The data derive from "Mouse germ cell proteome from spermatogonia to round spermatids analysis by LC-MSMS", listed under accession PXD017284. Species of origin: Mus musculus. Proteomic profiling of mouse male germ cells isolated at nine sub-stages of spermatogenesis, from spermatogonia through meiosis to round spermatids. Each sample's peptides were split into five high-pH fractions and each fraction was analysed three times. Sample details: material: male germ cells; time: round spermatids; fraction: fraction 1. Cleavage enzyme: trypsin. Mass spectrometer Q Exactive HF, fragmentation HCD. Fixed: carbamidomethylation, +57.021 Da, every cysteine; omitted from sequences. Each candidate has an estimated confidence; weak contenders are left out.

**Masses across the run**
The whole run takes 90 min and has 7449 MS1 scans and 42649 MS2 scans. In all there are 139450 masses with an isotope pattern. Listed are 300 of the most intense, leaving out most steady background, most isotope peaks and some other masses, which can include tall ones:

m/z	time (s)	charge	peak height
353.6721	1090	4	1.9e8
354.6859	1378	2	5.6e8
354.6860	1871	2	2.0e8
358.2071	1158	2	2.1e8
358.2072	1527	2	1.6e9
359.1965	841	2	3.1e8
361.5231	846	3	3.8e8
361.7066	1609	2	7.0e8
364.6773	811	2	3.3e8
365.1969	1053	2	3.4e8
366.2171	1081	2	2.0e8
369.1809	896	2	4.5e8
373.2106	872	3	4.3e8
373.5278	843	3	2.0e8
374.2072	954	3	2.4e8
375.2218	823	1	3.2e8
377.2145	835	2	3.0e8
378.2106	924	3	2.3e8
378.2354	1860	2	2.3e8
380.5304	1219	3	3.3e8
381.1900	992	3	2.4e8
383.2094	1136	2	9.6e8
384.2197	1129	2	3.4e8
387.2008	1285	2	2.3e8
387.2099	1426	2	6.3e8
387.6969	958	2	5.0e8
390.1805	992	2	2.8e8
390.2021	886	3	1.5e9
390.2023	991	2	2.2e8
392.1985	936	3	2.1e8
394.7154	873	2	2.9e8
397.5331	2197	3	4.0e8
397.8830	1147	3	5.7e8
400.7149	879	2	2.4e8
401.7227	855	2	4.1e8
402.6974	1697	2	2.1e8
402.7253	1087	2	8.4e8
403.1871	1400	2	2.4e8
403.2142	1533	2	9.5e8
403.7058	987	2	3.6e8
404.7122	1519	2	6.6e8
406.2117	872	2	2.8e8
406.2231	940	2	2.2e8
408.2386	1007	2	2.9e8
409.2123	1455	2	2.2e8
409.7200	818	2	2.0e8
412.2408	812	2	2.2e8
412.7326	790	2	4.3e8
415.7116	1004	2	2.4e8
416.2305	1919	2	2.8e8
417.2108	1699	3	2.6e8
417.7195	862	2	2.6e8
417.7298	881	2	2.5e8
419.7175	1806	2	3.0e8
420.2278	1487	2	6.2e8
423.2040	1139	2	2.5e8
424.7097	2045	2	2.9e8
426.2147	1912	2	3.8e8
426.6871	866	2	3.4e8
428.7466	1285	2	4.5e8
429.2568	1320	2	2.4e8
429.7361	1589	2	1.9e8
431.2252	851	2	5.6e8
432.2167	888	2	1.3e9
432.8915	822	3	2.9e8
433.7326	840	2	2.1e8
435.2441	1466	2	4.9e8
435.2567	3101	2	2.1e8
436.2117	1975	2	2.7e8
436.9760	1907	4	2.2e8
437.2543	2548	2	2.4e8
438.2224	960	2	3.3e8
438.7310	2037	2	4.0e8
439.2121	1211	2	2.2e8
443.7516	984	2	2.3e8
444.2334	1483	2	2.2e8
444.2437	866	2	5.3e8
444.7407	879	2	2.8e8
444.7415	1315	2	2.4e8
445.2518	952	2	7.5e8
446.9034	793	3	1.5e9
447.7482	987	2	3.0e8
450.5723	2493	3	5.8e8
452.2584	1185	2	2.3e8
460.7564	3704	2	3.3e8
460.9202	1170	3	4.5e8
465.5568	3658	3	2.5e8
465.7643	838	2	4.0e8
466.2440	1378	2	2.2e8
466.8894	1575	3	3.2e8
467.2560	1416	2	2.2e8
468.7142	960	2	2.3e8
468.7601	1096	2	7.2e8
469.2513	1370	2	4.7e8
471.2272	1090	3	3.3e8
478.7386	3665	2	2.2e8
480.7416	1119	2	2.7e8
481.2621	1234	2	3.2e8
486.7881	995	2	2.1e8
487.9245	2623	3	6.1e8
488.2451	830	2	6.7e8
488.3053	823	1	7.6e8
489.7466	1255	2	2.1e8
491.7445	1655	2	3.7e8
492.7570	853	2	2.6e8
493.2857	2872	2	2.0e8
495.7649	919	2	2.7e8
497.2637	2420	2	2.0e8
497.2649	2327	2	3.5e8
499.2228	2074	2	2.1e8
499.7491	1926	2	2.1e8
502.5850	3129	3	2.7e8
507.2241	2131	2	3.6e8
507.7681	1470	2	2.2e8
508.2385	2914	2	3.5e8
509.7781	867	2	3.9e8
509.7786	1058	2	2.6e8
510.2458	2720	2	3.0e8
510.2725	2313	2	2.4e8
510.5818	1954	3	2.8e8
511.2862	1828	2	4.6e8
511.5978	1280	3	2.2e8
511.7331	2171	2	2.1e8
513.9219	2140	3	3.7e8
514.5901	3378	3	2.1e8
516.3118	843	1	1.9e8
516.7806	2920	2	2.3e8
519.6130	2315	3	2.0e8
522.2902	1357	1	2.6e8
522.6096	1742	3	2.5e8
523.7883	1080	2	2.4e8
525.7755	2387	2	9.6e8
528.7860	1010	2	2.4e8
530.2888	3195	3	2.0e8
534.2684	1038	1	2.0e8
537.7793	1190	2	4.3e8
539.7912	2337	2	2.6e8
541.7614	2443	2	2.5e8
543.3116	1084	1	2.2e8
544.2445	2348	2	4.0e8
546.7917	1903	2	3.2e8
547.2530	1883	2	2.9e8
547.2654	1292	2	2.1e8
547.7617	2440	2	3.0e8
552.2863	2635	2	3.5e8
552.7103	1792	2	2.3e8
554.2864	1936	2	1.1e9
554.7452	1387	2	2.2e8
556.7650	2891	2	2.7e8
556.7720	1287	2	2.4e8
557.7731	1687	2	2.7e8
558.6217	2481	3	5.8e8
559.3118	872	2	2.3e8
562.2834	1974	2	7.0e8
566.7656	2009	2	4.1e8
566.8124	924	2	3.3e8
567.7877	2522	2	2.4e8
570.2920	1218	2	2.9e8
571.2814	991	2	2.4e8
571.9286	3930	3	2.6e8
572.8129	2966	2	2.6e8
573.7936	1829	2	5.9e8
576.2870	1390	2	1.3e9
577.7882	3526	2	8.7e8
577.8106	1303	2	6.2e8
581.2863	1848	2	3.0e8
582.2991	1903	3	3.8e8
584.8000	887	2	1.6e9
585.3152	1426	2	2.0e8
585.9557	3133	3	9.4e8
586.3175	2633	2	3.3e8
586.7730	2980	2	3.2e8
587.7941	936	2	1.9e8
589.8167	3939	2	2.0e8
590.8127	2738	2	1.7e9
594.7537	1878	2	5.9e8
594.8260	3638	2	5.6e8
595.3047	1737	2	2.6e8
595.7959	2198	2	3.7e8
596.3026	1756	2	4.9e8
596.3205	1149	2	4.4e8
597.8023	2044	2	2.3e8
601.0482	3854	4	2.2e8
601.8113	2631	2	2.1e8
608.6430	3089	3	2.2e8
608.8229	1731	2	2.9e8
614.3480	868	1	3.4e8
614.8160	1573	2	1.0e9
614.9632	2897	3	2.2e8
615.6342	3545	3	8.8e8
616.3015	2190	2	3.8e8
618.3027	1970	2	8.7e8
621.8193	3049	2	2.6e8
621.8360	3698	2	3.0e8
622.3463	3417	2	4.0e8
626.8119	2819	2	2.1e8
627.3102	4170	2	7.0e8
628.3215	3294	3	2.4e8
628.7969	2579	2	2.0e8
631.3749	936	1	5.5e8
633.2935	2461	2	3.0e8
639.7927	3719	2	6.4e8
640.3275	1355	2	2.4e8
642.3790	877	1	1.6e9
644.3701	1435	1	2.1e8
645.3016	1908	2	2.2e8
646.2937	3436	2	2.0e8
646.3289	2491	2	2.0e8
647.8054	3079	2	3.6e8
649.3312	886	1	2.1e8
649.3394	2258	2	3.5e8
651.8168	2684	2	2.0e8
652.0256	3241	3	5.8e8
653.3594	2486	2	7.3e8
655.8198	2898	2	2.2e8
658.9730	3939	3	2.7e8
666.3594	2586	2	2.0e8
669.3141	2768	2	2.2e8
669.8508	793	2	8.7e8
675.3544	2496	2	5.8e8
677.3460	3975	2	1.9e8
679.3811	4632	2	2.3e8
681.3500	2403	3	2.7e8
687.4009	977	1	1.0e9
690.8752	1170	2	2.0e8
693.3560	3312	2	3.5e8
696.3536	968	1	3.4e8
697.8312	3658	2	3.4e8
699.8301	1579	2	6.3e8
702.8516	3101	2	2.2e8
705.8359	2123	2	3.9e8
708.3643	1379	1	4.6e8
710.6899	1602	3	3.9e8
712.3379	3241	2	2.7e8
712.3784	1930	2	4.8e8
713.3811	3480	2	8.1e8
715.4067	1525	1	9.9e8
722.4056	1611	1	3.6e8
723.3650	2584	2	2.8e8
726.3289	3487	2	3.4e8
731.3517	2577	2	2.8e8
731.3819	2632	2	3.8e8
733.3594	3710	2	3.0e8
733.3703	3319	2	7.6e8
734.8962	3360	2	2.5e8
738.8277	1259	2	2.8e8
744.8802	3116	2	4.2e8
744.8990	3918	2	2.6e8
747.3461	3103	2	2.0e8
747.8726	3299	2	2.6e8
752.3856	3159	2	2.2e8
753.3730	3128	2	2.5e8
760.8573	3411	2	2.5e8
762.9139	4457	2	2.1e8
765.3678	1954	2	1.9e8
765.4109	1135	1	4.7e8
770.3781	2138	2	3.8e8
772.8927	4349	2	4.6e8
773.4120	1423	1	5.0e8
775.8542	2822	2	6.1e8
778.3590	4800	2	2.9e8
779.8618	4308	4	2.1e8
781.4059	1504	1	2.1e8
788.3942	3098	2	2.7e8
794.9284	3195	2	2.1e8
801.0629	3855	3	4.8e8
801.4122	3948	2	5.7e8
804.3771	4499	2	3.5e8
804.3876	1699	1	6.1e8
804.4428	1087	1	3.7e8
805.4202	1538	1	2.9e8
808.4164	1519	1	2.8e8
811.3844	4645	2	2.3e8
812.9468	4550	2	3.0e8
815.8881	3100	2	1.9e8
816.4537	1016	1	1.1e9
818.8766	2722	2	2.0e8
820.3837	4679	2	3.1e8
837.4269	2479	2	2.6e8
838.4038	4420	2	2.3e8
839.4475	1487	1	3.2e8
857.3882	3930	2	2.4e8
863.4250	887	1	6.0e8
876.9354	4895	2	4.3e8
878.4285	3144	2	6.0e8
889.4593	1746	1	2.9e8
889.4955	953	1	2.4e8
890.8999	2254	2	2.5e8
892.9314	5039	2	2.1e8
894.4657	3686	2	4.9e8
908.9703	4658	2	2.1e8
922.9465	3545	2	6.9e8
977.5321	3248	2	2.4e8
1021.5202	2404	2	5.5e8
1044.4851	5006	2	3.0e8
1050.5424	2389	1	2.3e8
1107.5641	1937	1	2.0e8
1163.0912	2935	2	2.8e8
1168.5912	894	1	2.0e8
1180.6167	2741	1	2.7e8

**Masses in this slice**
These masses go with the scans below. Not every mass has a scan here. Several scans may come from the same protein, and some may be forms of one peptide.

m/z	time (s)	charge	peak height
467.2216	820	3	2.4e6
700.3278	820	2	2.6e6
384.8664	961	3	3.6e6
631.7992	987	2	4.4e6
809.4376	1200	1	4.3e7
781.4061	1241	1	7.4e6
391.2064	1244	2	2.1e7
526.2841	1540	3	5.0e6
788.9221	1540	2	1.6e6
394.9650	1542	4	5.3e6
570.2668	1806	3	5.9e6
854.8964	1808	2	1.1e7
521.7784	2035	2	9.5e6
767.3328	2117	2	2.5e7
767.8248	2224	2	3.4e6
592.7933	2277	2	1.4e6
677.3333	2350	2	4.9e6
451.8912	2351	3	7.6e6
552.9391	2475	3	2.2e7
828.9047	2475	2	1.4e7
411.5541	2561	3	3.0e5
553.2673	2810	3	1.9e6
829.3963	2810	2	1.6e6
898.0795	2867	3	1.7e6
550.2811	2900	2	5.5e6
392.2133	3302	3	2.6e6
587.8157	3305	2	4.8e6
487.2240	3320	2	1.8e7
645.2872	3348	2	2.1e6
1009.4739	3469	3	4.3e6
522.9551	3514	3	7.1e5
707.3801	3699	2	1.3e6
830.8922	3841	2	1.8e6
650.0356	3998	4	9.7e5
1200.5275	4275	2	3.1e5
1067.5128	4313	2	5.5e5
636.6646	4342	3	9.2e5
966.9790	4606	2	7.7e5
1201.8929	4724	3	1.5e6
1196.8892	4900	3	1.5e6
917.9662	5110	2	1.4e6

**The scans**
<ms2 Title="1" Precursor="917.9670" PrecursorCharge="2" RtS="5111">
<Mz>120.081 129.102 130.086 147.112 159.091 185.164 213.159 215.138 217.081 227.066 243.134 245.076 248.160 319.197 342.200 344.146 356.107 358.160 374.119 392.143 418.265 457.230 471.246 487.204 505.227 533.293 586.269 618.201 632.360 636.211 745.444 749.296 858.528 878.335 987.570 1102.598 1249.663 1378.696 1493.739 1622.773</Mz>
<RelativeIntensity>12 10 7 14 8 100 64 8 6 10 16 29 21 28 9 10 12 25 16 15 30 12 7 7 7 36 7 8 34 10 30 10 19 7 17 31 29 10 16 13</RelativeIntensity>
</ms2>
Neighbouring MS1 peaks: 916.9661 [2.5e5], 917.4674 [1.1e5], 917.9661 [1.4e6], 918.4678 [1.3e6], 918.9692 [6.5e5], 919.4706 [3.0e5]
Call: VLEDEFDELIVDVATK
Confidence in the match: 99%
Protein: Kinetochore-associated protein NSL1 homolog (Nsl1, Q8K305)
Labelled peaks: a2 = 185.164, b2 = 213.159, y5 = 533.293, y6 = 632.360, y10 = 1102.598, y7 = 745.444, y4 = 418.265, y11 = 1249.663, ED internal = 245.076, y3 = 319.197, LED internal = 358.160, y2 = 248.160, y8 = 858.528, y9 = 987.570, y13 = 1493.739, EDE internal = 374.119, LE internal = 243.134, DEF internal = 392.143, y1 = 147.112, y14 = 1622.773, EDE-H2O internal = 356.107, b4 = 457.230, imm(F) = 120.081, y1-H2O = 129.102, y12 = 1378.696, ED-H2O internal = 227.066, b3 = 342.200, LE-CO internal = 215.138, b5 = 586.269, LEDE internal = 487.204, FDEL internal = 505.227, DELI internal = 471.246, y1-NH3 = 130.086, ED-CO internal = 217.081

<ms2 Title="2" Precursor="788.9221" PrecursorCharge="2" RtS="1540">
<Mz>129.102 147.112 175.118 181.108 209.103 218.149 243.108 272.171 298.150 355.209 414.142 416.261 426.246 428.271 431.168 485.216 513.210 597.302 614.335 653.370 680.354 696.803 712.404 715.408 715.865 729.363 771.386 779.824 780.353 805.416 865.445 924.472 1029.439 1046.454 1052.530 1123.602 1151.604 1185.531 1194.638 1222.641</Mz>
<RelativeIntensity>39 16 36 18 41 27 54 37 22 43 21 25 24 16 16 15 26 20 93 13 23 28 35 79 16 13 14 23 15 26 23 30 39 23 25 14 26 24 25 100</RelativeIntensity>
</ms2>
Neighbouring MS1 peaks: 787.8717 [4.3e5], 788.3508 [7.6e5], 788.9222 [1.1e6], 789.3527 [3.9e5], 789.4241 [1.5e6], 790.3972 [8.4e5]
Call: ILVDRDPDGAVAHAK
Confidence in the match: 99%
Protein: DNA polymerase delta catalytic subunit (Pold1, P52431)
Labelled peaks: b12 = 1222.641, y3 = 355.209, y1-H2O = 129.102, b6 = 712.404, b8 = 924.472, y2 = 218.149, b11 = 1151.604, b10 = 1052.530, a12 = 1194.638, y4 = 426.246, y9 = 865.445, b13²⁺ = 680.354, b14²⁺ = 715.865, y1 = 147.112, a11 = 1123.602, y7 = 653.370
Probably mixed in: AGNMGVGMEDGERPR (2+), giving y1 = 175.118, b3 = 243.108, y2 = 272.171, y3 = 428.271, b5 = 431.168, y5 = 614.335, y6 = 729.363

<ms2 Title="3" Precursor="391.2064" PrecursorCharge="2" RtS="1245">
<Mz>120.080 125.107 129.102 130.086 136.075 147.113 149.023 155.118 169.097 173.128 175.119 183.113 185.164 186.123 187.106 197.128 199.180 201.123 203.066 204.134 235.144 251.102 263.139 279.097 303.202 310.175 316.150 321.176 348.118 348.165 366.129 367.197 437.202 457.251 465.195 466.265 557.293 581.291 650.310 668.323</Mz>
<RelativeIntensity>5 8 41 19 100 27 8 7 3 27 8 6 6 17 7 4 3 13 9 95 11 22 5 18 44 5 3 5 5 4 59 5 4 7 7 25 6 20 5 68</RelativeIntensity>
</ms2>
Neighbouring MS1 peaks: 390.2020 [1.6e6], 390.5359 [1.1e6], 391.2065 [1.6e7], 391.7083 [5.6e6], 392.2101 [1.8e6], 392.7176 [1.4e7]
Call: LSDYVGK
Confidence in the match: 90%
Protein: Cilia- and flagella-associated protein 298 (Cfap298, Q8BL95)
Labelled peaks: imm(Y) = 136.075, y2 = 204.134, y6 = 668.323, SDY internal = 366.129, y3 = 303.202, y1-H2O = 129.102, y1 = 147.113, a2 = 173.128, y4 = 466.265, DY-CO internal = 251.102, y5 = 581.291, y1-NH3 = 130.086, DY internal = 279.097, y2-H2O = 186.123, b2 = 201.123, YV-CO internal = 235.144, SD internal = 203.066, SDYV internal = 465.195, y2-NH3 = 187.106, b2-H2O = 183.113, YV internal = 263.139, y6-H2O = 650.310, SDY-H2O internal = 348.118, b3 = 316.150

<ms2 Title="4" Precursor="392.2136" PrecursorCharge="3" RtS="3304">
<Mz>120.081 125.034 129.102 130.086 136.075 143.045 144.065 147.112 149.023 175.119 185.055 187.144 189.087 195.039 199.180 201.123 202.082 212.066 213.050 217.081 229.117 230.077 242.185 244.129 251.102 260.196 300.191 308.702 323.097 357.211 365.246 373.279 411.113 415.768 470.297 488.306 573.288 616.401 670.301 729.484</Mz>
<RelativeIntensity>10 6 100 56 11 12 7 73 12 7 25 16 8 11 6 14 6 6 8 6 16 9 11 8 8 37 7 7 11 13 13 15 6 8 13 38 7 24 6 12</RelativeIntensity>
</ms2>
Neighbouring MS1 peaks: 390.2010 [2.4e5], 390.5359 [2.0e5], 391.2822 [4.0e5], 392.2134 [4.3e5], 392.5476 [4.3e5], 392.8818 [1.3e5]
Call: DNDTLKDLLK
Confidence in the match: 99%
Protein: Golgi reassembly-stacking protein 2 (Gorasp2, Q99JX3)
Labelled peaks: y1-H2O = 129.102, y1 = 147.112, y1-NH3 = 130.086, y4 = 488.306, y2 = 260.196, y5 = 616.401, DL internal = 229.117, y3²⁺ = 187.144, y3 = 373.279, DL-CO internal = 201.123, y6²⁺ = 365.246, LKD internal = 357.211, y4-H2O = 470.297, y6 = 729.484, y2-H2O = 242.185, b2 = 230.077, DT-CO internal = 189.087, y7²⁺ = 415.768, b2-NH3 = 213.050, KD internal = 244.129, y5-NH3²⁺ = 300.191, y5²⁺ = 308.702, a2 = 202.082, b2-H2O = 212.066, DT internal = 217.081, b6-NH3 = 670.301

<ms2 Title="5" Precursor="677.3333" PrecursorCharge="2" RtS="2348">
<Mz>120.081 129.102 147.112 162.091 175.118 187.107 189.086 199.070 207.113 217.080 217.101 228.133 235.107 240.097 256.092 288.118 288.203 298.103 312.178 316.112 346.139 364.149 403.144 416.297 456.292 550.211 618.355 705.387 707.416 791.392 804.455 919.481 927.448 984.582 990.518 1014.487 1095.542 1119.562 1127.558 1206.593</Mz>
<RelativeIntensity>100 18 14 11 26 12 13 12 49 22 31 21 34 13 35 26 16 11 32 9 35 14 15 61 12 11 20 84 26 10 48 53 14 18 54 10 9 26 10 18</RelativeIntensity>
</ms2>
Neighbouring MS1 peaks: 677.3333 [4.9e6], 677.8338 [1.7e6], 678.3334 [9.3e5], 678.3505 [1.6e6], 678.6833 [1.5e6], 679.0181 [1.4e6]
Call: FSEADVSSDLRK
Confidence in the match: 99%
Protein: Histone PARylation factor 1 (Hpf1, Q8CFE2)
Labelled peaks: imm(F) = 120.081, y6 = 705.387, y3 = 416.297, y9 = 990.518, y8 = 919.481, a2 = 207.113, y7 = 804.455, b3-H2O = 346.139, b2 = 235.107, SEA internal = 288.118, y10 = 1119.562, SE internal = 217.080, y5 = 618.355, y1-H2O = 129.102, y11 = 1206.593, SEAD internal = 403.144, b3 = 364.149, y1 = 147.112, SE-CO internal = 189.086, VS internal = 187.107, SE-H2O internal = 199.070, EAD-H2O internal = 298.103, b5 = 550.211, EAD internal = 316.112

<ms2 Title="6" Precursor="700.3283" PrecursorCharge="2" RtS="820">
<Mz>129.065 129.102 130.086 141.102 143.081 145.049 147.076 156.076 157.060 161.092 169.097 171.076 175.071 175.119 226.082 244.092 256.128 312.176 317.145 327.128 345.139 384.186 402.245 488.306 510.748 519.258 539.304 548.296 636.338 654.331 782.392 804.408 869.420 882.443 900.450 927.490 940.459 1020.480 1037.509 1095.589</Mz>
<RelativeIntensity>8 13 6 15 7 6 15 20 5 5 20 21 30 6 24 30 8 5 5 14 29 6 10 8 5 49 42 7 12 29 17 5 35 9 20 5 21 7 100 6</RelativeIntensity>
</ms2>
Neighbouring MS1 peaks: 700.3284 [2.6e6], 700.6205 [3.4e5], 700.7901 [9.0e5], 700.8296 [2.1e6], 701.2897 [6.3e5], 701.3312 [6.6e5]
Call: SSSTPASQN(+0.98)NLRH
Confidence in the match: 98%
Protein: ADP-ribosylation factor-like protein 2-binding protein (Arl2bp, Q9D385)
Labelled peaks: y9 = 1037.509, y9²⁺ = 519.258, y4 = 539.304, y7 = 869.420, b3-H2O = 244.092, b2 = 175.071, y5 = 654.331, b4-H2O = 345.139, y8 = 940.459, PA internal = 169.097, y1 = 156.076, y6 = 782.392, a2 = 147.076, PA-CO internal = 141.102, PAS internal = 256.128, y9-NH3 = 1020.480, PASQ internal = 384.186, b2-H2O = 157.060, y9-NH3²⁺ = 510.748, y2 = 312.176

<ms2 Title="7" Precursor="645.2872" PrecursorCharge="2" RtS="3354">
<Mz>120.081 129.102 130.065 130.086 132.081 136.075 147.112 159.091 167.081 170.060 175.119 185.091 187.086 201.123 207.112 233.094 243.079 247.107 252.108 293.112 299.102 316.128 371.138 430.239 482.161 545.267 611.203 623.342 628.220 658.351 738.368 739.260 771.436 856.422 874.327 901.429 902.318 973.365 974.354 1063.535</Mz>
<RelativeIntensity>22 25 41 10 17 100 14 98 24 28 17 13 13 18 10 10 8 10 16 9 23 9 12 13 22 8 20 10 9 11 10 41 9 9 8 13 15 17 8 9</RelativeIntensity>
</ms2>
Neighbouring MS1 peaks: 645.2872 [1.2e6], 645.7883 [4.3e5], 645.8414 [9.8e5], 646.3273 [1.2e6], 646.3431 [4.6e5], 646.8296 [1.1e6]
Call: EMQYDFSLEK
Confidence in the match: 90%
Protein: Ubiquitin-associated protein 1 (Ubap1, Q8BH48)
Labelled peaks: imm(Y) = 136.075, y1-H2O = 129.102, imm(F) = 120.081, y1 = 147.112, y7 = 901.429, b3-H2O = 371.138, a2 = 233.094, y6 = 738.368, y5 = 623.342, y1-NH3 = 130.086, b2-H2O = 243.079

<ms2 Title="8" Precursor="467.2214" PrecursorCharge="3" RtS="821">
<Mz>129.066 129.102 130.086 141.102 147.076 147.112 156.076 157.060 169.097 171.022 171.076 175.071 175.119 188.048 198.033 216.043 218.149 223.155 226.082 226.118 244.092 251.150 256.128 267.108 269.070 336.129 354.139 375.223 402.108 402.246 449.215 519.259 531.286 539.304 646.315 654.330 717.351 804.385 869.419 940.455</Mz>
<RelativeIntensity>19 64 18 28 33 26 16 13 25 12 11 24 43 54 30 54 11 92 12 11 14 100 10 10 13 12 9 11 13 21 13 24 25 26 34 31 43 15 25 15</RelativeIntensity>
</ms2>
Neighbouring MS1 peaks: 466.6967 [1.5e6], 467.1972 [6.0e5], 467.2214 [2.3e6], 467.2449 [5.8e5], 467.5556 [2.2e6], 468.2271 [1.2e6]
The same neutral mass as scan 6, at another charge and at about the same time. The peaks in common include scan 6's b2, y1, y4, y5, y7, y8 and y9²⁺.
Call: SSSTPASQN(+0.98)NLRH
Confidence in the match: 95%
Protein: ADP-ribosylation factor-like protein 2-binding protein (Arl2bp, Q9D385)
Labelled peaks: a2 = 147.076, y5 = 654.330, y4 = 539.304, y7 = 869.419, b2 = 175.071, y9²⁺ = 519.259, y1 = 156.076, y8 = 940.455, b3-H2O = 244.092, b2-H2O = 157.060, PAS internal = 256.128

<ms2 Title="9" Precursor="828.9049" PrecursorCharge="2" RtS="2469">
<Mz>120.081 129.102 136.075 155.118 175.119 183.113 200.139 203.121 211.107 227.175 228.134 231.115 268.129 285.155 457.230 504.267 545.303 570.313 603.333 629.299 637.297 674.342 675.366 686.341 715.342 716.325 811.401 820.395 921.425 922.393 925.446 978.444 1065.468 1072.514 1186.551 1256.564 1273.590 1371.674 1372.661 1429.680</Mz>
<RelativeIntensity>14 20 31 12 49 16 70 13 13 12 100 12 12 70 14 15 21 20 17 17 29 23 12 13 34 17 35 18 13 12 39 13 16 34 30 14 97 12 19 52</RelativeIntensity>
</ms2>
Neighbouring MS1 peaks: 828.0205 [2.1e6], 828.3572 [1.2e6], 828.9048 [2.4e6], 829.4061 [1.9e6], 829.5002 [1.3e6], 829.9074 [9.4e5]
Call: NLGVSNFNHEQLER
Confidence in the match: 99%
Protein: 1,5-anhydro-D-fructose reductase (Akr1e2, Q9DCT1)
Labelled peaks: b2 = 228.134, y10 = 1273.590, a2 = 200.139, b3 = 285.155, y12 = 1429.680, y1 = 175.119, y7 = 925.446, y6 = 811.401, y8 = 1072.514, y12²⁺ = 715.342, y9 = 1186.551, y10²⁺ = 637.297, y5 = 674.342, y4 = 545.303, y11 = 1372.661, parent-NH3²⁺ = 820.395, imm(F) = 120.081, y10-NH3 = 1256.564, b2-NH3 = 211.107, b3-NH3 = 268.129

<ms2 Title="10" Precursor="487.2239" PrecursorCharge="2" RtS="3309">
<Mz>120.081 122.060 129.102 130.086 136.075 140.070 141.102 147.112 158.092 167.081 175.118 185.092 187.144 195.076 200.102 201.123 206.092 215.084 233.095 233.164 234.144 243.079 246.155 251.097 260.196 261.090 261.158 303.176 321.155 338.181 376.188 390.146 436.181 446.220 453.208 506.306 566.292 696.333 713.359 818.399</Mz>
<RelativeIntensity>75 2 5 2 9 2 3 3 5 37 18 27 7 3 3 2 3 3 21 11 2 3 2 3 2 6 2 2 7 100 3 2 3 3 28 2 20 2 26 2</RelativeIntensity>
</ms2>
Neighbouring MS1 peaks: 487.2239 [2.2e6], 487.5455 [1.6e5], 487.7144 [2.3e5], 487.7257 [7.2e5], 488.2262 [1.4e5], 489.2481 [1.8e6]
Call: EMFLDYR
Confidence in the match: 99%
Protein: ADP-ribosylation factor-like protein 2-binding protein (Arl2bp, Q9D385)
Labelled peaks: y2 = 338.181, imm(F) = 120.081, y3 = 453.208, y5 = 713.359, a2 = 233.095, y4 = 566.292, y1 = 175.118, FL-CO internal = 233.164, imm(Y) = 136.075, y2-NH3 = 321.155, b2 = 261.090, y1-NH3 = 158.092, b2-H2O = 243.079, FLD internal = 376.188, y3-NH3 = 436.181, FL internal = 261.158, b3-H2O = 390.146, y5-NH3 = 696.333

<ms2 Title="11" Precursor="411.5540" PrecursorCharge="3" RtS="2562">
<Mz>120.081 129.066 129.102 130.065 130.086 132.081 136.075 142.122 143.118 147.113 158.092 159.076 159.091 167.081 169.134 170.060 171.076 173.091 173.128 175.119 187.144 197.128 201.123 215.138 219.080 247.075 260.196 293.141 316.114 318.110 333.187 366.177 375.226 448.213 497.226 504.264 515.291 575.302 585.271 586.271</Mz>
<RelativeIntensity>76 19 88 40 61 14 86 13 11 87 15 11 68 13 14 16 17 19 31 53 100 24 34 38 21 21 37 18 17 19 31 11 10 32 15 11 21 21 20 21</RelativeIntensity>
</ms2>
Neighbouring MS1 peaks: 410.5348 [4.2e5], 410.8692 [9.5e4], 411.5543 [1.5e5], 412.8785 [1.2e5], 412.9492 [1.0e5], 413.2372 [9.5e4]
Call: KTIEWAEDIK
Confidence in the match: 90%
Protein: Ubiquitin-associated protein 1 (Ubap1, Q8BH48)
Labelled peaks: y1-H2O = 129.102, y1 = 147.113, imm(W) = 159.091, y1-NH3 = 130.086, y2 = 260.196, y5 = 575.302, AED internal = 316.114, y4 = 504.264, y3 = 375.226

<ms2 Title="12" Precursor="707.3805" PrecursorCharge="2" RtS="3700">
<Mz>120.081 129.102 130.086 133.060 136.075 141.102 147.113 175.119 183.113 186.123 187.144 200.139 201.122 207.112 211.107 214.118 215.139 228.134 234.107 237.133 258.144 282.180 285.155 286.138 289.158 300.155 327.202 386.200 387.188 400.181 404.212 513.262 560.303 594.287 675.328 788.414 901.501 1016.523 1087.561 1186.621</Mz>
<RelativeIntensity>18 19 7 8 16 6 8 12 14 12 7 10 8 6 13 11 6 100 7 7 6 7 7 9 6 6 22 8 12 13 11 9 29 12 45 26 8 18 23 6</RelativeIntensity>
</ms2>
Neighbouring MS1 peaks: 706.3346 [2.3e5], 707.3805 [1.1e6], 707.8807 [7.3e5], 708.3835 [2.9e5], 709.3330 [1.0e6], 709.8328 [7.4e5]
Call: INVADIIN(+0.98)GVQEK
Confidence in the match: 99%
Protein: Alpha-1,6-mannosylglycoprotein 6-beta-N-acetylglucosaminyltransferase A (Mgat5, Q8R4G6)
Labelled peaks: b2 = 228.134, y6 = 675.328, y5 = 560.303, y7 = 788.414, y10 = 1087.561, b3 = 327.202, y1-H2O = 129.102, y9 = 1016.523, NVAD internal = 400.181, b2-NH3 = 211.107, NV-CO internal = 186.123, y3-NH3 = 387.188, NV internal = 214.118, y3 = 404.212, a2 = 200.139, b5 = 513.262, VAD internal = 286.138, y1 = 147.113, y3-H2O = 386.200, y8 = 901.501, y1-NH3 = 130.086, NVA internal = 285.155, y11 = 1186.621, ADI internal = 300.155, y2-H2O = 258.144

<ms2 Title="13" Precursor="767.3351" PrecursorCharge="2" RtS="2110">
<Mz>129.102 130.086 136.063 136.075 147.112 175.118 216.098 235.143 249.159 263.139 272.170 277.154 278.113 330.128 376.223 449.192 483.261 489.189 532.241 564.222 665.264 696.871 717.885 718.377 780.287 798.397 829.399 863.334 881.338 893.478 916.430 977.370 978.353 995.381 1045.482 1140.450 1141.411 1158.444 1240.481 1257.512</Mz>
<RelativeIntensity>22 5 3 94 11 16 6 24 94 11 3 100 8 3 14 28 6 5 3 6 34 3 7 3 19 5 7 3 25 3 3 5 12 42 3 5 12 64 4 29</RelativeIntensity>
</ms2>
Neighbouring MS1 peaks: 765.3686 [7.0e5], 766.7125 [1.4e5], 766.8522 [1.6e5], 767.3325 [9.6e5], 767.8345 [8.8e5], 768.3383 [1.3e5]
Call: LYVYNTDTDNCR
Confidence in the match: 99%
Protein: Golgi reassembly-stacking protein 2 (Gorasp2, Q99JX3)
Labelled peaks: b2 = 277.154, imm(Y) = 136.075, a2 = 249.159, y9 = 1158.444, y8 = 995.381, y5 = 665.264, y10 = 1257.512, y3 = 449.192, y7 = 881.338, YV-CO internal = 235.143, y6 = 780.287, y1 = 175.118, b3 = 376.223, y8-NH3 = 978.353, y9-NH3 = 1141.411, YV internal = 263.139, YN internal = 278.113, y4 = 564.222, NT internal = 216.098, y8-H2O = 977.370, y8-H2O²⁺ = 489.189, y10-NH3 = 1240.481, y7-H2O = 863.334

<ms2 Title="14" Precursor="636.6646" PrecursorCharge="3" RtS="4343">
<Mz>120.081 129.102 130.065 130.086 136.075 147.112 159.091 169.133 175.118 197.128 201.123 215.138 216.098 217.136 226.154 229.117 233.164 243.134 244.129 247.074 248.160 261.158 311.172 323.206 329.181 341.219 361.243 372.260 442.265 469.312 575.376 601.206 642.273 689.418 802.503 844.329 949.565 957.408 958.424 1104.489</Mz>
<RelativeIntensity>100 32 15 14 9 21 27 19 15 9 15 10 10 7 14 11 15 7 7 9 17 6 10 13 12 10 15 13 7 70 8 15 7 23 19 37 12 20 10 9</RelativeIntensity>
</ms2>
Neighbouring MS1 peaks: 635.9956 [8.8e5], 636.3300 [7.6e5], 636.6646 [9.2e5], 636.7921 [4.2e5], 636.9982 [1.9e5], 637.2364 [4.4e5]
Call: KDPEGDSDIFLNTIITK isolated at M+2
Confidence in the match: 99%
Protein: Hydrocephalus-inducing protein (Hydin, Q80W93)
Labelled peaks: imm(F) = 120.081, b8 = 844.329, y1-H2O = 129.102, y6 = 689.418, y1 = 147.112, b9 = 957.408, y7 = 802.503, y2 = 248.160, y3 = 361.243, DI-CO internal = 201.123, IF-CO internal = 233.164, PEGDSD internal = 601.206, y1-NH3 = 130.086, LNT internal = 329.181, y8 = 949.565, DI internal = 229.117, LNT-H2O internal = 311.172, NT internal = 216.098, TI internal = 215.138, TI-H2O internal = 197.128, b10 = 1104.489, y5 = 575.376, b2 = 244.129, b6 = 642.273, LNTI internal = 442.265, IF internal = 261.158

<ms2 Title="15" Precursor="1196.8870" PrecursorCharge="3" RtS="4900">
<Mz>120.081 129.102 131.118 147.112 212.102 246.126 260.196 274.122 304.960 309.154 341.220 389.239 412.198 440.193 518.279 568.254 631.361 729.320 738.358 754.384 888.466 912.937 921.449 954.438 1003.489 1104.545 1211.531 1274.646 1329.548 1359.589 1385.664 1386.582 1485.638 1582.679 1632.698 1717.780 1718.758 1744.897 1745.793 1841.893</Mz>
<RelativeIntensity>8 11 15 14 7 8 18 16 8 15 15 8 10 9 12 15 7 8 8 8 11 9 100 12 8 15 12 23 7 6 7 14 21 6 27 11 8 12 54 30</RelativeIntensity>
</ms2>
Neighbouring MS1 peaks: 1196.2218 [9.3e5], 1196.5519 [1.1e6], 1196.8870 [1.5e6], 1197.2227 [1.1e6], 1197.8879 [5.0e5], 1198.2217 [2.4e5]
Call: LCSEMEELAEHGVFLPPNMQGLTDEQIEELK isolated at M+2
Confidence in the match: 90%
Protein: Cilia- and flagella-associated protein 298 (Cfap298, Q8BL95)
Labelled peaks: y16²⁺ = 921.449, b15 = 1745.793, y16 = 1841.893, b14 = 1632.698, y11 = 1274.646, b13 = 1485.638, y2 = 260.196, b2 = 274.122, y9 = 1104.545, PPN internal = 309.154, PPNMQ internal = 568.254, y1 = 147.112, b12 = 1386.582, y4 = 518.279, a15 = 1717.780, y7 = 888.466, y1-H2O = 129.102, y16-NH3²⁺ = 912.937, PPNM internal = 440.193, y8 = 1003.489, imm(F) = 120.081, a2 = 246.126, y3 = 389.239, b11 = 1329.548, y12-NH3 = 1385.664, y5 = 631.361, PN internal = 212.102

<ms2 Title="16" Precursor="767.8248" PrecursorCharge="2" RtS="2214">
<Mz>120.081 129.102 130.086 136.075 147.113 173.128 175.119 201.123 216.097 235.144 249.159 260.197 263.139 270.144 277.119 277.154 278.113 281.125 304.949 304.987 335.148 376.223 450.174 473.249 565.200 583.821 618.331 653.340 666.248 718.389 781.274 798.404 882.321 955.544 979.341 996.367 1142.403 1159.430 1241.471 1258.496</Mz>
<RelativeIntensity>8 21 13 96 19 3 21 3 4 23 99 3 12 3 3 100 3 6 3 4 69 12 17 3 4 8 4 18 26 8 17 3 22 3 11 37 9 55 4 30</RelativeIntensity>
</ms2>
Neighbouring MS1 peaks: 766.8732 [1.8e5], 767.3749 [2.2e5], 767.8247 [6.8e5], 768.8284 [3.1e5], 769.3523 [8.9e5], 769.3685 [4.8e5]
Against scan 13, the neutral mass is about 0.98 Da heavier. The peaks in common include scan 13's b2, b3 and y1. Shifted by that mass: scan 13's y3 to 450.174, y4 to 565.200, y5 to 666.248, y6 to 781.274, y7 to 882.321.
Call: LYVYNTDTDN(+0.98)CR
Confidence in the match: 99%
Protein: Golgi reassembly-stacking protein 2 (Gorasp2, Q99JX3)
Labelled peaks: b2 = 277.154, a2 = 249.159, imm(Y) = 136.075, y2 = 335.148, y9 = 1159.430, y8 = 996.367, y10 = 1258.496, y5 = 666.248, YV-CO internal = 235.144, y7 = 882.321, y1 = 175.119, y6 = 781.274, y3 = 450.174, b3 = 376.223, YV internal = 263.139, y8-NH3 = 979.341, y9-NH3 = 1142.403, y4 = 565.200, NT internal = 216.097, y10-NH3 = 1241.471, YN internal = 278.113

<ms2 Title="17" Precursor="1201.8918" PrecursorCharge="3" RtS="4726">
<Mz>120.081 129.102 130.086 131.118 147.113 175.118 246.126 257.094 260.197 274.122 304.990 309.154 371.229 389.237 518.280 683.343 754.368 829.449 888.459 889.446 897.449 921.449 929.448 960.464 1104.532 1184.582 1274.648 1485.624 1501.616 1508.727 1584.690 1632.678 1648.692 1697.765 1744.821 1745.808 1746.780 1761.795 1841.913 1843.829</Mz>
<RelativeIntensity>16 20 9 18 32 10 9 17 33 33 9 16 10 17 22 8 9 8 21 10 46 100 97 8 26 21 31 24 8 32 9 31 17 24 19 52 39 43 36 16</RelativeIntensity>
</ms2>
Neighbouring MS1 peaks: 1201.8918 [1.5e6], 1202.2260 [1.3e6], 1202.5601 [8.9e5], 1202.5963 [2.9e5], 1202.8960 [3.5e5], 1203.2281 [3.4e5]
Call: LCSEM(+15.99)EELAEHGVFLPPNMQGLTDEQIEELK isolated at M+1
Confidence in the match: 90%
Protein: Cilia- and flagella-associated protein 298 (Cfap298, Q8BL95)
Labelled peaks: y16²⁺ = 921.449, b15 = 1761.795, y16 = 1841.913, y2 = 260.197, b2 = 274.122, y1 = 147.113, y11 = 1274.648, y9 = 1104.532, y4 = 518.280, y7 = 888.459, y1-H2O = 129.102, y15 = 1744.821, b14 = 1648.692, y3 = 389.237, imm(F) = 120.081, PPN internal = 309.154, y3-H2O = 371.229, b14-CH4SO = 1584.690, y1-NH3 = 130.086, a2 = 246.126, b13 = 1501.616

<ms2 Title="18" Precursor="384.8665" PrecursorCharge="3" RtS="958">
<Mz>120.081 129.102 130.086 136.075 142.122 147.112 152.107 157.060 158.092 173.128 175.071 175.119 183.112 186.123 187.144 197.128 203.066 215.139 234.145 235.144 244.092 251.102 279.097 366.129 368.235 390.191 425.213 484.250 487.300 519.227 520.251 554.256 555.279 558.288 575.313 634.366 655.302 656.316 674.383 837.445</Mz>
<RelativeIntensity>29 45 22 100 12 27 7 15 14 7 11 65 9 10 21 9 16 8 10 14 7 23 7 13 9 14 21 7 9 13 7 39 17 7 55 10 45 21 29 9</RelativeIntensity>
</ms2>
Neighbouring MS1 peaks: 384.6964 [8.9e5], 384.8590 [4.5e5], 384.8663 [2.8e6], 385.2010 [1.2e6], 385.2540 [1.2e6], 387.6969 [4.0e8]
Relative to scan 3, this peptide measures about 371.18 Da heavier. Recurring here: that scan's y1. Shifted by that mass: scan 3's y2 to 575.313 (y5 here), y3 to 674.383 (y6 here), y4 to 837.445 (y7 here).
Call: LSDYVGKNEK
Confidence in the match: 99%
Protein: Cilia- and flagella-associated protein 298 (Cfap298, Q8BL95)
Labelled peaks: imm(Y) = 136.075, y5 = 575.313, y1-H2O = 129.102, y6 = 674.383, y1 = 147.112, y1-NH3 = 130.086, SDY internal = 366.129, b2-H2O = 183.112, y7 = 837.445, y5-NH3 = 558.288, a2 = 173.128, y9²⁺ = 520.251

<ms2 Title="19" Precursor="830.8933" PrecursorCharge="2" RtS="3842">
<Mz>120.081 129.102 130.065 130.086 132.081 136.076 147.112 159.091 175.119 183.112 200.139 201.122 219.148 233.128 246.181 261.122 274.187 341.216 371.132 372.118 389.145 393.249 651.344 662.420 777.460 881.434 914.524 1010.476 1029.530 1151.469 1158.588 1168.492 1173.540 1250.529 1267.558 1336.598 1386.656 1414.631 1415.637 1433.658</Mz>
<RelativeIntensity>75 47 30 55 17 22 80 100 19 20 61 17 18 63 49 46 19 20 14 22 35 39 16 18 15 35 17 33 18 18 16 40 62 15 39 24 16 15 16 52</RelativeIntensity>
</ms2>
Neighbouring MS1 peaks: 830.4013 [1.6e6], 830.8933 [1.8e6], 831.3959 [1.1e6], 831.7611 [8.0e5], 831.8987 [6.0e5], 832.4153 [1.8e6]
Call: NLPYYETETFEVR
Confidence in the match: 99%
Protein: Hydrocephalus-inducing protein (Hydin, Q80W93)
Labelled peaks: imm(F) = 120.081, y9 = 1173.540, a2 = 200.139, y11 = 1433.658, y7 = 881.434, y8 = 1010.476, y10 = 1336.598, imm(Y) = 136.076, y1 = 175.119, y2 = 274.187, y11-H2O = 1415.637, y5 = 651.344

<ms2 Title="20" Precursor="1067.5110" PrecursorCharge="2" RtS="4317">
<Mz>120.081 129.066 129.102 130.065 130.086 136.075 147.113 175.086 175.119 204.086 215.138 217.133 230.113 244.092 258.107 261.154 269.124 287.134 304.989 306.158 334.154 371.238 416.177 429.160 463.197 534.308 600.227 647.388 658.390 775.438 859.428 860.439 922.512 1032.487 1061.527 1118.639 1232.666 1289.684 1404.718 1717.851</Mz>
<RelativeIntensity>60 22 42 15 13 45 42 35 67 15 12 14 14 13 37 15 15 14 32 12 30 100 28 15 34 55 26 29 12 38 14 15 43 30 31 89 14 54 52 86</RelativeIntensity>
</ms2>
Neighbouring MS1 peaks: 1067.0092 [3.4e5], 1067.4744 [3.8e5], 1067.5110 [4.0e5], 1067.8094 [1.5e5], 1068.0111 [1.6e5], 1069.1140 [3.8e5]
Call: ASQEPTDN(+0.98)GNPVFQLYPVR isolated at M+1
Confidence in the match: 90%
Protein: Hydrocephalus-inducing protein (Hydin, Q80W93)
Labelled peaks: y3 = 371.238, y9 = 1118.639, y15 = 1717.851, y1 = 175.119, imm(F) = 120.081, y4 = 534.308, y11 = 1289.684, y12 = 1404.718, imm(Y) = 136.075, y7 = 922.512, y6 = 775.438, QE internal = 258.107, y5 = 647.388, b4 = 416.177, PTDN(+0.98)GN internal = 600.227, b3-H2O = 269.124, PTDN(+0.98) internal = 429.160, y15²⁺ = 859.428, y10 = 1232.666, b3 = 287.134, QE-CO internal = 230.113

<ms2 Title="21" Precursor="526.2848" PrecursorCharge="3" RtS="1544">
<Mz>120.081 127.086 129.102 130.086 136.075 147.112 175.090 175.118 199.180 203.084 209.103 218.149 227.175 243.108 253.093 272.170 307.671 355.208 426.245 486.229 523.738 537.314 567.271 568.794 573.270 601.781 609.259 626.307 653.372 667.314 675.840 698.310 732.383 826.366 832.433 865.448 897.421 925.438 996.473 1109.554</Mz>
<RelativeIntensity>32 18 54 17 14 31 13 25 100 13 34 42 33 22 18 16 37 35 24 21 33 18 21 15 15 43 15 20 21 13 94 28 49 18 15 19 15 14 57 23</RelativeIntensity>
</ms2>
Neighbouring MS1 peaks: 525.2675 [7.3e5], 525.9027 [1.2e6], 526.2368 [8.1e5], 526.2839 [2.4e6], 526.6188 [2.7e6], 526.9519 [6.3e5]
The same neutral mass as scan 2, in a different charge state and at about the same time. Recurring here: that scan's y1, y2, y3, y4, y7 and y9.
Call: ILVDRDPDGAVAHAK
Confidence in the match: 99%
Protein: DNA polymerase delta catalytic subunit (Pold1, P52431)
Labelled peaks: a2 = 199.180, y13²⁺ = 675.840, y1-H2O = 129.102, y14²⁺ = 732.383, y2 = 218.149, y3 = 355.208, AH internal = 209.103, b2 = 227.175, y1 = 147.112, y4 = 426.245, y7 = 653.372, VDRD internal = 486.229, y12²⁺ = 626.307, y9 = 865.448, y1-NH3 = 130.086, y11²⁺ = 568.794

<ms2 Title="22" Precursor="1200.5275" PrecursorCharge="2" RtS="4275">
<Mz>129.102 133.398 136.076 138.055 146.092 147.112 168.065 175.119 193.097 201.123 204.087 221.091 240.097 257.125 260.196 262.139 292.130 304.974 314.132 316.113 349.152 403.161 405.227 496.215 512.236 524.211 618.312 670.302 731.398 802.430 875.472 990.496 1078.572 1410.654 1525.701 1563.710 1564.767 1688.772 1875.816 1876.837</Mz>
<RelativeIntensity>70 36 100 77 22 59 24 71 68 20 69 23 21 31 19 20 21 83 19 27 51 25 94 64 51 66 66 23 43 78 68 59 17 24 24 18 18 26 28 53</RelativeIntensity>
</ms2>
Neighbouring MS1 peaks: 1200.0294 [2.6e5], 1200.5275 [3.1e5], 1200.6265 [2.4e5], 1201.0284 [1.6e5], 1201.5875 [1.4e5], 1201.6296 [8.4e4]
Call: GYQQYAYDGCDYIALNEDLK isolated at M+1
Confidence in the match: 90%
Labelled peaks: imm(Y) = 136.076, y7 = 802.430, y1-H2O = 129.102, a2 = 193.097, y5 = 618.312, y1 = 147.112, b3 = 349.152, y6 = 731.398, y14 = 1688.772, y12 = 1410.654, y13 = 1525.701, b2 = 221.091, y2 = 260.196, y9 = 1078.572

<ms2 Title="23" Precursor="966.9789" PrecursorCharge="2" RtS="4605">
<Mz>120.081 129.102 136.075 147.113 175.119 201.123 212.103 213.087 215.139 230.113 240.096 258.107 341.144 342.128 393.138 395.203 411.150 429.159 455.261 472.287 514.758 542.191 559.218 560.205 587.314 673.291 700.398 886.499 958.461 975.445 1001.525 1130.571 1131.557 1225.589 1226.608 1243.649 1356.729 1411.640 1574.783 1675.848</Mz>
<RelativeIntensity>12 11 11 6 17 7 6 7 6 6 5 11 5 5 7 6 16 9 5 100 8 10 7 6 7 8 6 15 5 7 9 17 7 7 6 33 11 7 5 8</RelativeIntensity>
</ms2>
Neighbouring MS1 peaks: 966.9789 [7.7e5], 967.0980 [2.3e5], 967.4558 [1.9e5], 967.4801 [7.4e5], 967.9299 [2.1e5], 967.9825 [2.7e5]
Call: QETSMILEDSVLDPSLR
Confidence in the match: 99%
Protein: Hydrocephalus-inducing protein (Hydin, Q80W93)
Labelled peaks: y4 = 472.287, y11 = 1243.649, y10 = 1130.571, y1 = 175.119, y8 = 886.499, y12 = 1356.729, b2 = 258.107, y9 = 1001.525, b4-NH3 = 429.159, y15 = 1675.848, b6-NH3 = 673.291, b5-H2O = 559.218, SL internal = 201.123, y5 = 587.314, DP internal = 213.087, b5-NH3 = 560.205, y6 = 700.398, a2 = 230.113, parent-NH3²⁺ = 958.461, b2-H2O = 240.096, b3-NH3 = 342.128, y4-NH3 = 455.261, b3-H2O = 341.144

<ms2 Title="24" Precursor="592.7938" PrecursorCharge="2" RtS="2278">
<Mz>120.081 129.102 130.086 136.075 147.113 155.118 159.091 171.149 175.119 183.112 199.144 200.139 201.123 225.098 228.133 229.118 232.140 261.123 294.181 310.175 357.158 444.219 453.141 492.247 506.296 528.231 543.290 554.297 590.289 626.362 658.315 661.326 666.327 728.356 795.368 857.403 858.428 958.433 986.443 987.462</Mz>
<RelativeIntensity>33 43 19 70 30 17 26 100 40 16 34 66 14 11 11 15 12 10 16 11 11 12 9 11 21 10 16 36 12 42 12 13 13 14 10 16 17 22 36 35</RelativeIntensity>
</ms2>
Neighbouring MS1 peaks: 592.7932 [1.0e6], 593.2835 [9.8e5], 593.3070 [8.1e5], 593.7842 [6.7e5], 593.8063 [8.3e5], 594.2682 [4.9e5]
Call: VVEESSPYFK
Confidence in the match: 99%
Protein: Hydrocephalus-inducing protein (Hydin, Q80W93)
Labelled peaks: a2 = 171.149, imm(Y) = 136.075, y1-H2O = 129.102, y8 = 986.443, y4 = 554.297, b2 = 199.144, imm(F) = 120.081, y1 = 147.113, y1-NH3 = 130.086, y2 = 294.181, y7 = 857.403, VE internal = 229.118, VE-CO internal = 201.123, b3-H2O = 310.175, PY internal = 261.123
Probably mixed in: NIYECPVYK (2+), giving b2 = 228.133, y4 = 506.296, y5 = 666.327, y6 = 795.368, y7 = 958.433

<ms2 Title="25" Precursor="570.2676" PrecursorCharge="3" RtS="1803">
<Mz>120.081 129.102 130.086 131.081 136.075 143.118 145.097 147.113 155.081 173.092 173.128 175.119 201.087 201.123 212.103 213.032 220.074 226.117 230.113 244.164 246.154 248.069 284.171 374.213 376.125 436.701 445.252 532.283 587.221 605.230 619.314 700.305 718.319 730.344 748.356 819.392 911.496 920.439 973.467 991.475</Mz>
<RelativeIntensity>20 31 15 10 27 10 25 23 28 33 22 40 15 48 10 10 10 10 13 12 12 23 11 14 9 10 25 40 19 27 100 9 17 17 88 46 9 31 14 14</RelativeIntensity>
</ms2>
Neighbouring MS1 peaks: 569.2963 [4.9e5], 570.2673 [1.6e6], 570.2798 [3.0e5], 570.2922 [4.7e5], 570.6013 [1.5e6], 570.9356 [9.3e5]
Call: SCQTAGIATAESSAQAR
Confidence in the match: 99%
Protein: Cytoplasmic dynein 2 intermediate chain 2 (Dync2i2, Q5U4F6)
Labelled peaks: y6 = 619.314, y7 = 748.356, y8 = 819.392, y5 = 532.283, y1 = 175.119, TA internal = 173.092, y9 = 920.439, TA-H2O internal = 155.081, b6 = 605.230, TA-CO internal = 145.097, y4 = 445.252, b2 = 248.069, b6-H2O = 587.221, y7-H2O = 730.344, b7 = 718.319, AE internal = 201.087, y10 = 991.475, y10-H2O = 973.467, y3 = 374.213, QT internal = 230.113, y2 = 246.154, QT-H2O internal = 212.103, a2 = 220.074, b7-H2O = 700.305, b3 = 376.125

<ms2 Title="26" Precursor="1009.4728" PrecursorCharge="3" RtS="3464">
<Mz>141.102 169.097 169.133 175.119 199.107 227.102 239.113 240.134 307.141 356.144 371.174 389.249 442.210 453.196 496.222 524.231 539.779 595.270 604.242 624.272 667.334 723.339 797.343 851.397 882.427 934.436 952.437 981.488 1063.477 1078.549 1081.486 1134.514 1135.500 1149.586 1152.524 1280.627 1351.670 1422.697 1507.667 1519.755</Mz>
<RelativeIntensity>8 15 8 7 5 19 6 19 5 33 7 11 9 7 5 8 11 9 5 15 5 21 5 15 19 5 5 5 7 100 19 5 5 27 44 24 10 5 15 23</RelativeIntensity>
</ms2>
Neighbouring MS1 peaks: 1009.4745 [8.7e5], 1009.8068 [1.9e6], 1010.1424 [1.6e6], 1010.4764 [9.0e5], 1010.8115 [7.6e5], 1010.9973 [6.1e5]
Call: THADAQVQTEAPEEPAAMAPVSQYDTLR
Confidence in the match: 99%
Protein: Cytoplasmic dynein 2 intermediate chain 2 (Dync2i2, Q5U4F6)
Labelled peaks: y9 = 1078.549, b11 = 1152.524, PEE internal = 356.144, y10 = 1149.586, y11 = 1280.627, y14 = 1519.755, b7 = 723.339, y7 = 882.427, b10 = 1081.486, PE internal = 227.102, PAA internal = 240.134, b14 = 1507.667, b8 = 851.397, AP internal = 169.097, b6 = 624.272, y9²⁺ = 539.779, y3 = 389.249, y12 = 1351.670, PEEPAA internal = 595.270, PAAMA internal = 442.210, PEEPA internal = 524.231, AP-CO internal = 141.102, PAAM internal = 371.174, y1 = 175.119, b10-H2O = 1063.477, PEEP internal = 453.196, b2 = 239.113, PE-CO internal = 199.107, b11-H2O = 1134.514, b9 = 952.437, b11-NH3 = 1135.500, y5 = 667.334, y13 = 1422.697, b9-H2O = 934.436, y8 = 981.488

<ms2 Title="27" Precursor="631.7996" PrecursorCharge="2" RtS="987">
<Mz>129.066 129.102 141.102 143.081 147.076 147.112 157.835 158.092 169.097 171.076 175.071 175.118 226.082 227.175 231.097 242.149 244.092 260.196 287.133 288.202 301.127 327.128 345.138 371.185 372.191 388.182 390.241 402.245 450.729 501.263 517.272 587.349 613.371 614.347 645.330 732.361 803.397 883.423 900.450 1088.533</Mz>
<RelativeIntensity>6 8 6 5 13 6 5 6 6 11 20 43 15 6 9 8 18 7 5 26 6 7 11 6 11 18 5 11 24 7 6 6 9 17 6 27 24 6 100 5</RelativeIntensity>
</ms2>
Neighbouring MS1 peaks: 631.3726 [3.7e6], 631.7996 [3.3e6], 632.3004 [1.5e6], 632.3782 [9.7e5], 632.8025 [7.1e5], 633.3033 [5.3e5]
Against scan 6, the neutral mass is about 137.06 Da lighter. Shared peaks include that scan's b2. Moved by the same mass: that scan's y2 to 175.118 (y1 here), y4 to 402.245 (y3 here), y5 to 517.272 (y4 here), y6 to 645.330 (y5 here), y7 to 732.361 (y6 here).
Call: SSSTPASQN(+0.98)NLR
Confidence in the match: 80%
Lower-ranked matches: SSSTPASQNN(+0.98)LR 20%
Protein: ADP-ribosylation factor-like protein 2-binding protein (Arl2bp, Q9D385)
Labelled peaks, taking the likeliest candidate: y8 = 900.450, y1 = 175.118, y6 = 732.361, y2 = 288.202, y8²⁺ = 450.729, y7 = 803.397, b2 = 175.071, b3-H2O = 244.092, a2 = 147.076, b4-H2O = 345.138, y3 = 402.245, PA internal = 169.097, y8-NH3 = 883.423, y4 = 517.272, PA-CO internal = 141.102, y1-NH3 = 158.092, y5 = 645.330, y10 = 1088.533, ASQ internal = 287.133

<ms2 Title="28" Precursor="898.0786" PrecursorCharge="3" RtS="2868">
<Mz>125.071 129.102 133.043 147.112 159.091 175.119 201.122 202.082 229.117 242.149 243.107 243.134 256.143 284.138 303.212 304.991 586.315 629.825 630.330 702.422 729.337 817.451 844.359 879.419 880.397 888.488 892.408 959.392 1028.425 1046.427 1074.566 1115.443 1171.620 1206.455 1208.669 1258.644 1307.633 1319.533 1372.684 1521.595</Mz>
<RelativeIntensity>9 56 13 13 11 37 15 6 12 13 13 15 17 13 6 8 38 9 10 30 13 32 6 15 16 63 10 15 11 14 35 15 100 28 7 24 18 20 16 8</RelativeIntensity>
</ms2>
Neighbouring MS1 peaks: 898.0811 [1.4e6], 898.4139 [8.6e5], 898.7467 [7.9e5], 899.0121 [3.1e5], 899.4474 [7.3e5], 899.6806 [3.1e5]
Call: KLEENDDDSCLNSPWADNTALKR isolated at M+1
Confidence in the match: 98%
Protein: Cilia- and flagella-associated protein 298 (Cfap298, Q8BL95)
Labelled peaks: y10 = 1171.620, y8 = 888.488, y10²⁺ = 586.315, y1 = 175.119, y9 = 1074.566, y7 = 817.451, y6 = 702.422, b10 = 1206.455, y11 = 1258.644, b11 = 1319.533, PW-CO internal = 256.143, y12 = 1372.684, b8 = 959.392, LE internal = 243.134, b9 = 1046.427, imm(C(cam)) = 133.043, PW internal = 284.138, b6 = 729.337, imm(W) = 159.091, b9-H2O = 1028.425, y11²⁺ iso1 = 630.330, y11²⁺ = 629.825, NS internal = 202.082, y2 = 303.212, b7 = 844.359

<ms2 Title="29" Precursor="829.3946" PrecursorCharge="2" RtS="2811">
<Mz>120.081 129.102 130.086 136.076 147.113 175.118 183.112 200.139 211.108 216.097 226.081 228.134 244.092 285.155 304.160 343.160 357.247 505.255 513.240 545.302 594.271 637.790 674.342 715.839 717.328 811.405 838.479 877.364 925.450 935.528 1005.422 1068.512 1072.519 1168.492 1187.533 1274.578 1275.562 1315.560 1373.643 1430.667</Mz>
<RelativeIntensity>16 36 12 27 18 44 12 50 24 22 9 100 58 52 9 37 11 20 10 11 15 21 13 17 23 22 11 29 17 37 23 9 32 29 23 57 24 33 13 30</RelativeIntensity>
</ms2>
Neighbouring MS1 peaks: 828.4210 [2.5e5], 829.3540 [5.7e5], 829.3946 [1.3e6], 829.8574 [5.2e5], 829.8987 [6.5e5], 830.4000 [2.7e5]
Compared with scan 9, this peptide measures about 0.98 Da heavier. The peaks in common include scan 9's b2, b3, y1, y4, y5, y6, y7 and y8. Moved by the same mass, divided by the ion's charge: scan 9's y9 to 1187.533, y10 to 1274.578, y10²⁺ to 637.790, y11 to 1373.643, y12 to 1430.667.
Call: NLGVSN(+0.98)FNHEQLER
Confidence in the match: 99%
Protein: 1,5-anhydro-D-fructose reductase (Akr1e2, Q9DCT1)
Labelled peaks: b2 = 228.134, y10 = 1274.578, b3 = 285.155, a2 = 200.139, y1 = 175.118, y8 = 1072.519, y12 = 1430.667, b2-NH3 = 211.108, y9 = 1187.533, y6 = 811.405, y10²⁺ = 637.790, y12²⁺ = 715.839, y7 = 925.450, imm(F) = 120.081, y9²⁺ = 594.271, y5 = 674.342, y11 = 1373.643, y4 = 545.302, y2 = 304.160

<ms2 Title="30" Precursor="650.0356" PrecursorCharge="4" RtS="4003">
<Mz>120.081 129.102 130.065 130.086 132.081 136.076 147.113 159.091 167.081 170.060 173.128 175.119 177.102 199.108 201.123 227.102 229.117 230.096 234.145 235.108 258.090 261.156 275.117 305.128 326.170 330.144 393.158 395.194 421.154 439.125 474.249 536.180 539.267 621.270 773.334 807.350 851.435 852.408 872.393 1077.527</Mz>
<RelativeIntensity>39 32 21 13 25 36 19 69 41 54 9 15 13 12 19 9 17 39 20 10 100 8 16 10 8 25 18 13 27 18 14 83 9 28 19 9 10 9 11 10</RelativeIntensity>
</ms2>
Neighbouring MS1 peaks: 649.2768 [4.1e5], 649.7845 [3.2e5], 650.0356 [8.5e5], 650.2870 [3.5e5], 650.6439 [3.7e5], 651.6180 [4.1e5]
Call: WYDEYHPEEDLQHTASDFVSK isolated at M+1
Confidence in the match: 60%
Protein: Peroxisomal targeting signal 1 receptor (Pex5, O09012), if the peptide is right
Labelled peaks: imm(W) = 159.091, imm(F) = 120.081, imm(Y) = 136.076, y1-H2O = 129.102, y2 = 234.145, y1 = 147.113, y1-NH3 = 130.086

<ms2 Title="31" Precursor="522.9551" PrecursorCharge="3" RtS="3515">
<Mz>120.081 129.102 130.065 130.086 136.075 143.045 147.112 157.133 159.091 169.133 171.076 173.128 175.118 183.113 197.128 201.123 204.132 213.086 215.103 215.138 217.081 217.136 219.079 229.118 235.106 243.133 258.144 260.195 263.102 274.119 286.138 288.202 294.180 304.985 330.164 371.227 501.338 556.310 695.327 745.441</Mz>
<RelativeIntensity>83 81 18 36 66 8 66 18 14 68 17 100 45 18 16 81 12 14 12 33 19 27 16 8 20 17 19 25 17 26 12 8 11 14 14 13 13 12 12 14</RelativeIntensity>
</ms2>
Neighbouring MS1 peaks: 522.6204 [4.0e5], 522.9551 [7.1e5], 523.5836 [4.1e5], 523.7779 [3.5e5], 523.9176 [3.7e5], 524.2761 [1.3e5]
Call: LSLEEENHLIQLK isolated at M+1
Confidence in the match: 90%
Protein: Protein BCAP (Odf2l, Q9D478)
Labelled peaks: a2 = 173.128, b2 = 201.123, y1-H2O = 129.102, y1 = 147.112, y1-NH3 = 130.086, y2 = 260.195, b2-H2O = 183.113, SLE internal = 330.164, y3-NH3 = 371.227, y4 = 501.338

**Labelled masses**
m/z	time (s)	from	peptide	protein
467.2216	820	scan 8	SSSTPASQN(+0.98)NLRH	Arl2bp
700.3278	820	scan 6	SSSTPASQN(+0.98)NLRH	Arl2bp
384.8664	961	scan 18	LSDYVGKNEK	Cfap298
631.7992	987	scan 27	SSSTPASQN(+0.98)NLR (site uncertain)	Arl2bp
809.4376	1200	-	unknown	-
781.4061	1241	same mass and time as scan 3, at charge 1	LSDYVGK	Cfap298
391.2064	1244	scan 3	LSDYVGK	Cfap298
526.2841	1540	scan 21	ILVDRDPDGAVAHAK	Pold1
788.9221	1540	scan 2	ILVDRDPDGAVAHAK	Pold1
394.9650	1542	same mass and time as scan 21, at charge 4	ILVDRDPDGAVAHAK	Pold1
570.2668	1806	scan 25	SCQTAGIATAESSAQAR	Dync2i2
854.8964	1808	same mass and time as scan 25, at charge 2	SCQTAGIATAESSAQAR	Dync2i2
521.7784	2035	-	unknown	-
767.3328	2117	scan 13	LYVYNTDTDNCR	Gorasp2
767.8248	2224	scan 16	LYVYNTDTDN(+0.98)CR	Gorasp2
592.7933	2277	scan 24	VVEESSPYFK	Hydin
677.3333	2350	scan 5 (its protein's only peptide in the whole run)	FSEADVSSDLRK	Hpf1 (rests on one peptide)
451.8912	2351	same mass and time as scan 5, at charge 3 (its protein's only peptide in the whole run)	FSEADVSSDLRK	Hpf1 (rests on one peptide)
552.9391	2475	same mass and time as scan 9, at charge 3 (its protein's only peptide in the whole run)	NLGVSNFNHEQLER	Akr1e2 (rests on one peptide)
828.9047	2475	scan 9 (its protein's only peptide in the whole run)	NLGVSNFNHEQLER	Akr1e2 (rests on one peptide)
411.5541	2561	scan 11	KTIEWAEDIK	Ubap1
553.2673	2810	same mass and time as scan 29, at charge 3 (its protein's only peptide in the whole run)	NLGVSN(+0.98)FNHEQLER	Akr1e2 (rests on one peptide)
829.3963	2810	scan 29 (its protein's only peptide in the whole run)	NLGVSN(+0.98)FNHEQLER	Akr1e2 (rests on one peptide)
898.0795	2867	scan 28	KLEENDDDSCLNSPWADNTALKR isolated at M+1	Cfap298
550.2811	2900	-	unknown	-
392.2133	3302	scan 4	DNDTLKDLLK	Gorasp2
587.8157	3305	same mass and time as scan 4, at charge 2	DNDTLKDLLK	Gorasp2
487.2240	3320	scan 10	EMFLDYR	Arl2bp
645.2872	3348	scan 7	EMQYDFSLEK	Ubap1
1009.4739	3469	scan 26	THADAQVQTEAPEEPAAMAPVSQYDTLR	Dync2i2
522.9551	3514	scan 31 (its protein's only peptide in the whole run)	LSLEEENHLIQLK isolated at M+1	Odf2l (rests on one peptide)
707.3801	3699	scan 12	INVADIIN(+0.98)GVQEK	Mgat5
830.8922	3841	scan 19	NLPYYETETFEVR	Hydin
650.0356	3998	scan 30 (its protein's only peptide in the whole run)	WYDEYHPEEDLQHTASDFVSK isolated at M+1 (uncertain)	Pex5, if the peptide is right (rests on one peptide)
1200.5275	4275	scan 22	GYQQYAYDGCDYIALNEDLK isolated at M+1	-
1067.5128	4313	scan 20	ASQEPTDN(+0.98)GNPVFQLYPVR isolated at M+1	Hydin
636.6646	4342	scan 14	KDPEGDSDIFLNTIITK isolated at M+2	Hydin
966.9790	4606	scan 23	QETSMILEDSVLDPSLR	Hydin
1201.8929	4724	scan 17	LCSEM(+15.99)EELAEHGVFLPPNMQGLTDEQIEELK isolated at M+1	Cfap298
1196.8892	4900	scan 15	LCSEMEELAEHGVFLPPNMQGLTDEQIEELK isolated at M+2	Cfap298
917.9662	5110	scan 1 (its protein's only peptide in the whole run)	VLEDEFDELIVDVATK	Nsl1 (rests on one peptide)

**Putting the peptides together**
- Scans 3, 15, 17, 18 and 28: 4 peptides of Cilia- and flagella-associated protein 298 (Cfap298, Q8BL95). These scans cover residues 44-74, 204-213 and 255-277 of its 290 residues.
- Scans 4, 13 and 16: 2 peptides of Golgi reassembly-stacking protein 2 (Gorasp2, Q99JX3). These scans cover residues 51-60 and 163-174 of its 451 residues.
- Scans 6, 8, 10 and 27: 3 peptides of ADP-ribosylation factor-like protein 2-binding protein (Arl2bp, Q9D385). These scans cover residues 123-129 and 151-163 of its 163 residues.
- Scans 7 and 11: 2 peptides of Ubiquitin-associated protein 1 (Ubap1, Q8BH48). These scans cover residues 51-70 of its 502 residues.
- Scans 14, 19, 20, 23 and 24: 5 peptides of Hydrocephalus-inducing protein (Hydin, Q80W93). These scans cover residues 180-189, 405-421, 1022-1040, 1687-1699 and 2690-2706 of its 5154 residues.
- Scans 25 and 26: 2 peptides of Cytoplasmic dynein 2 intermediate chain 2 (Dync2i2, Q5U4F6). These scans cover residues 64-108 of its 537 residues.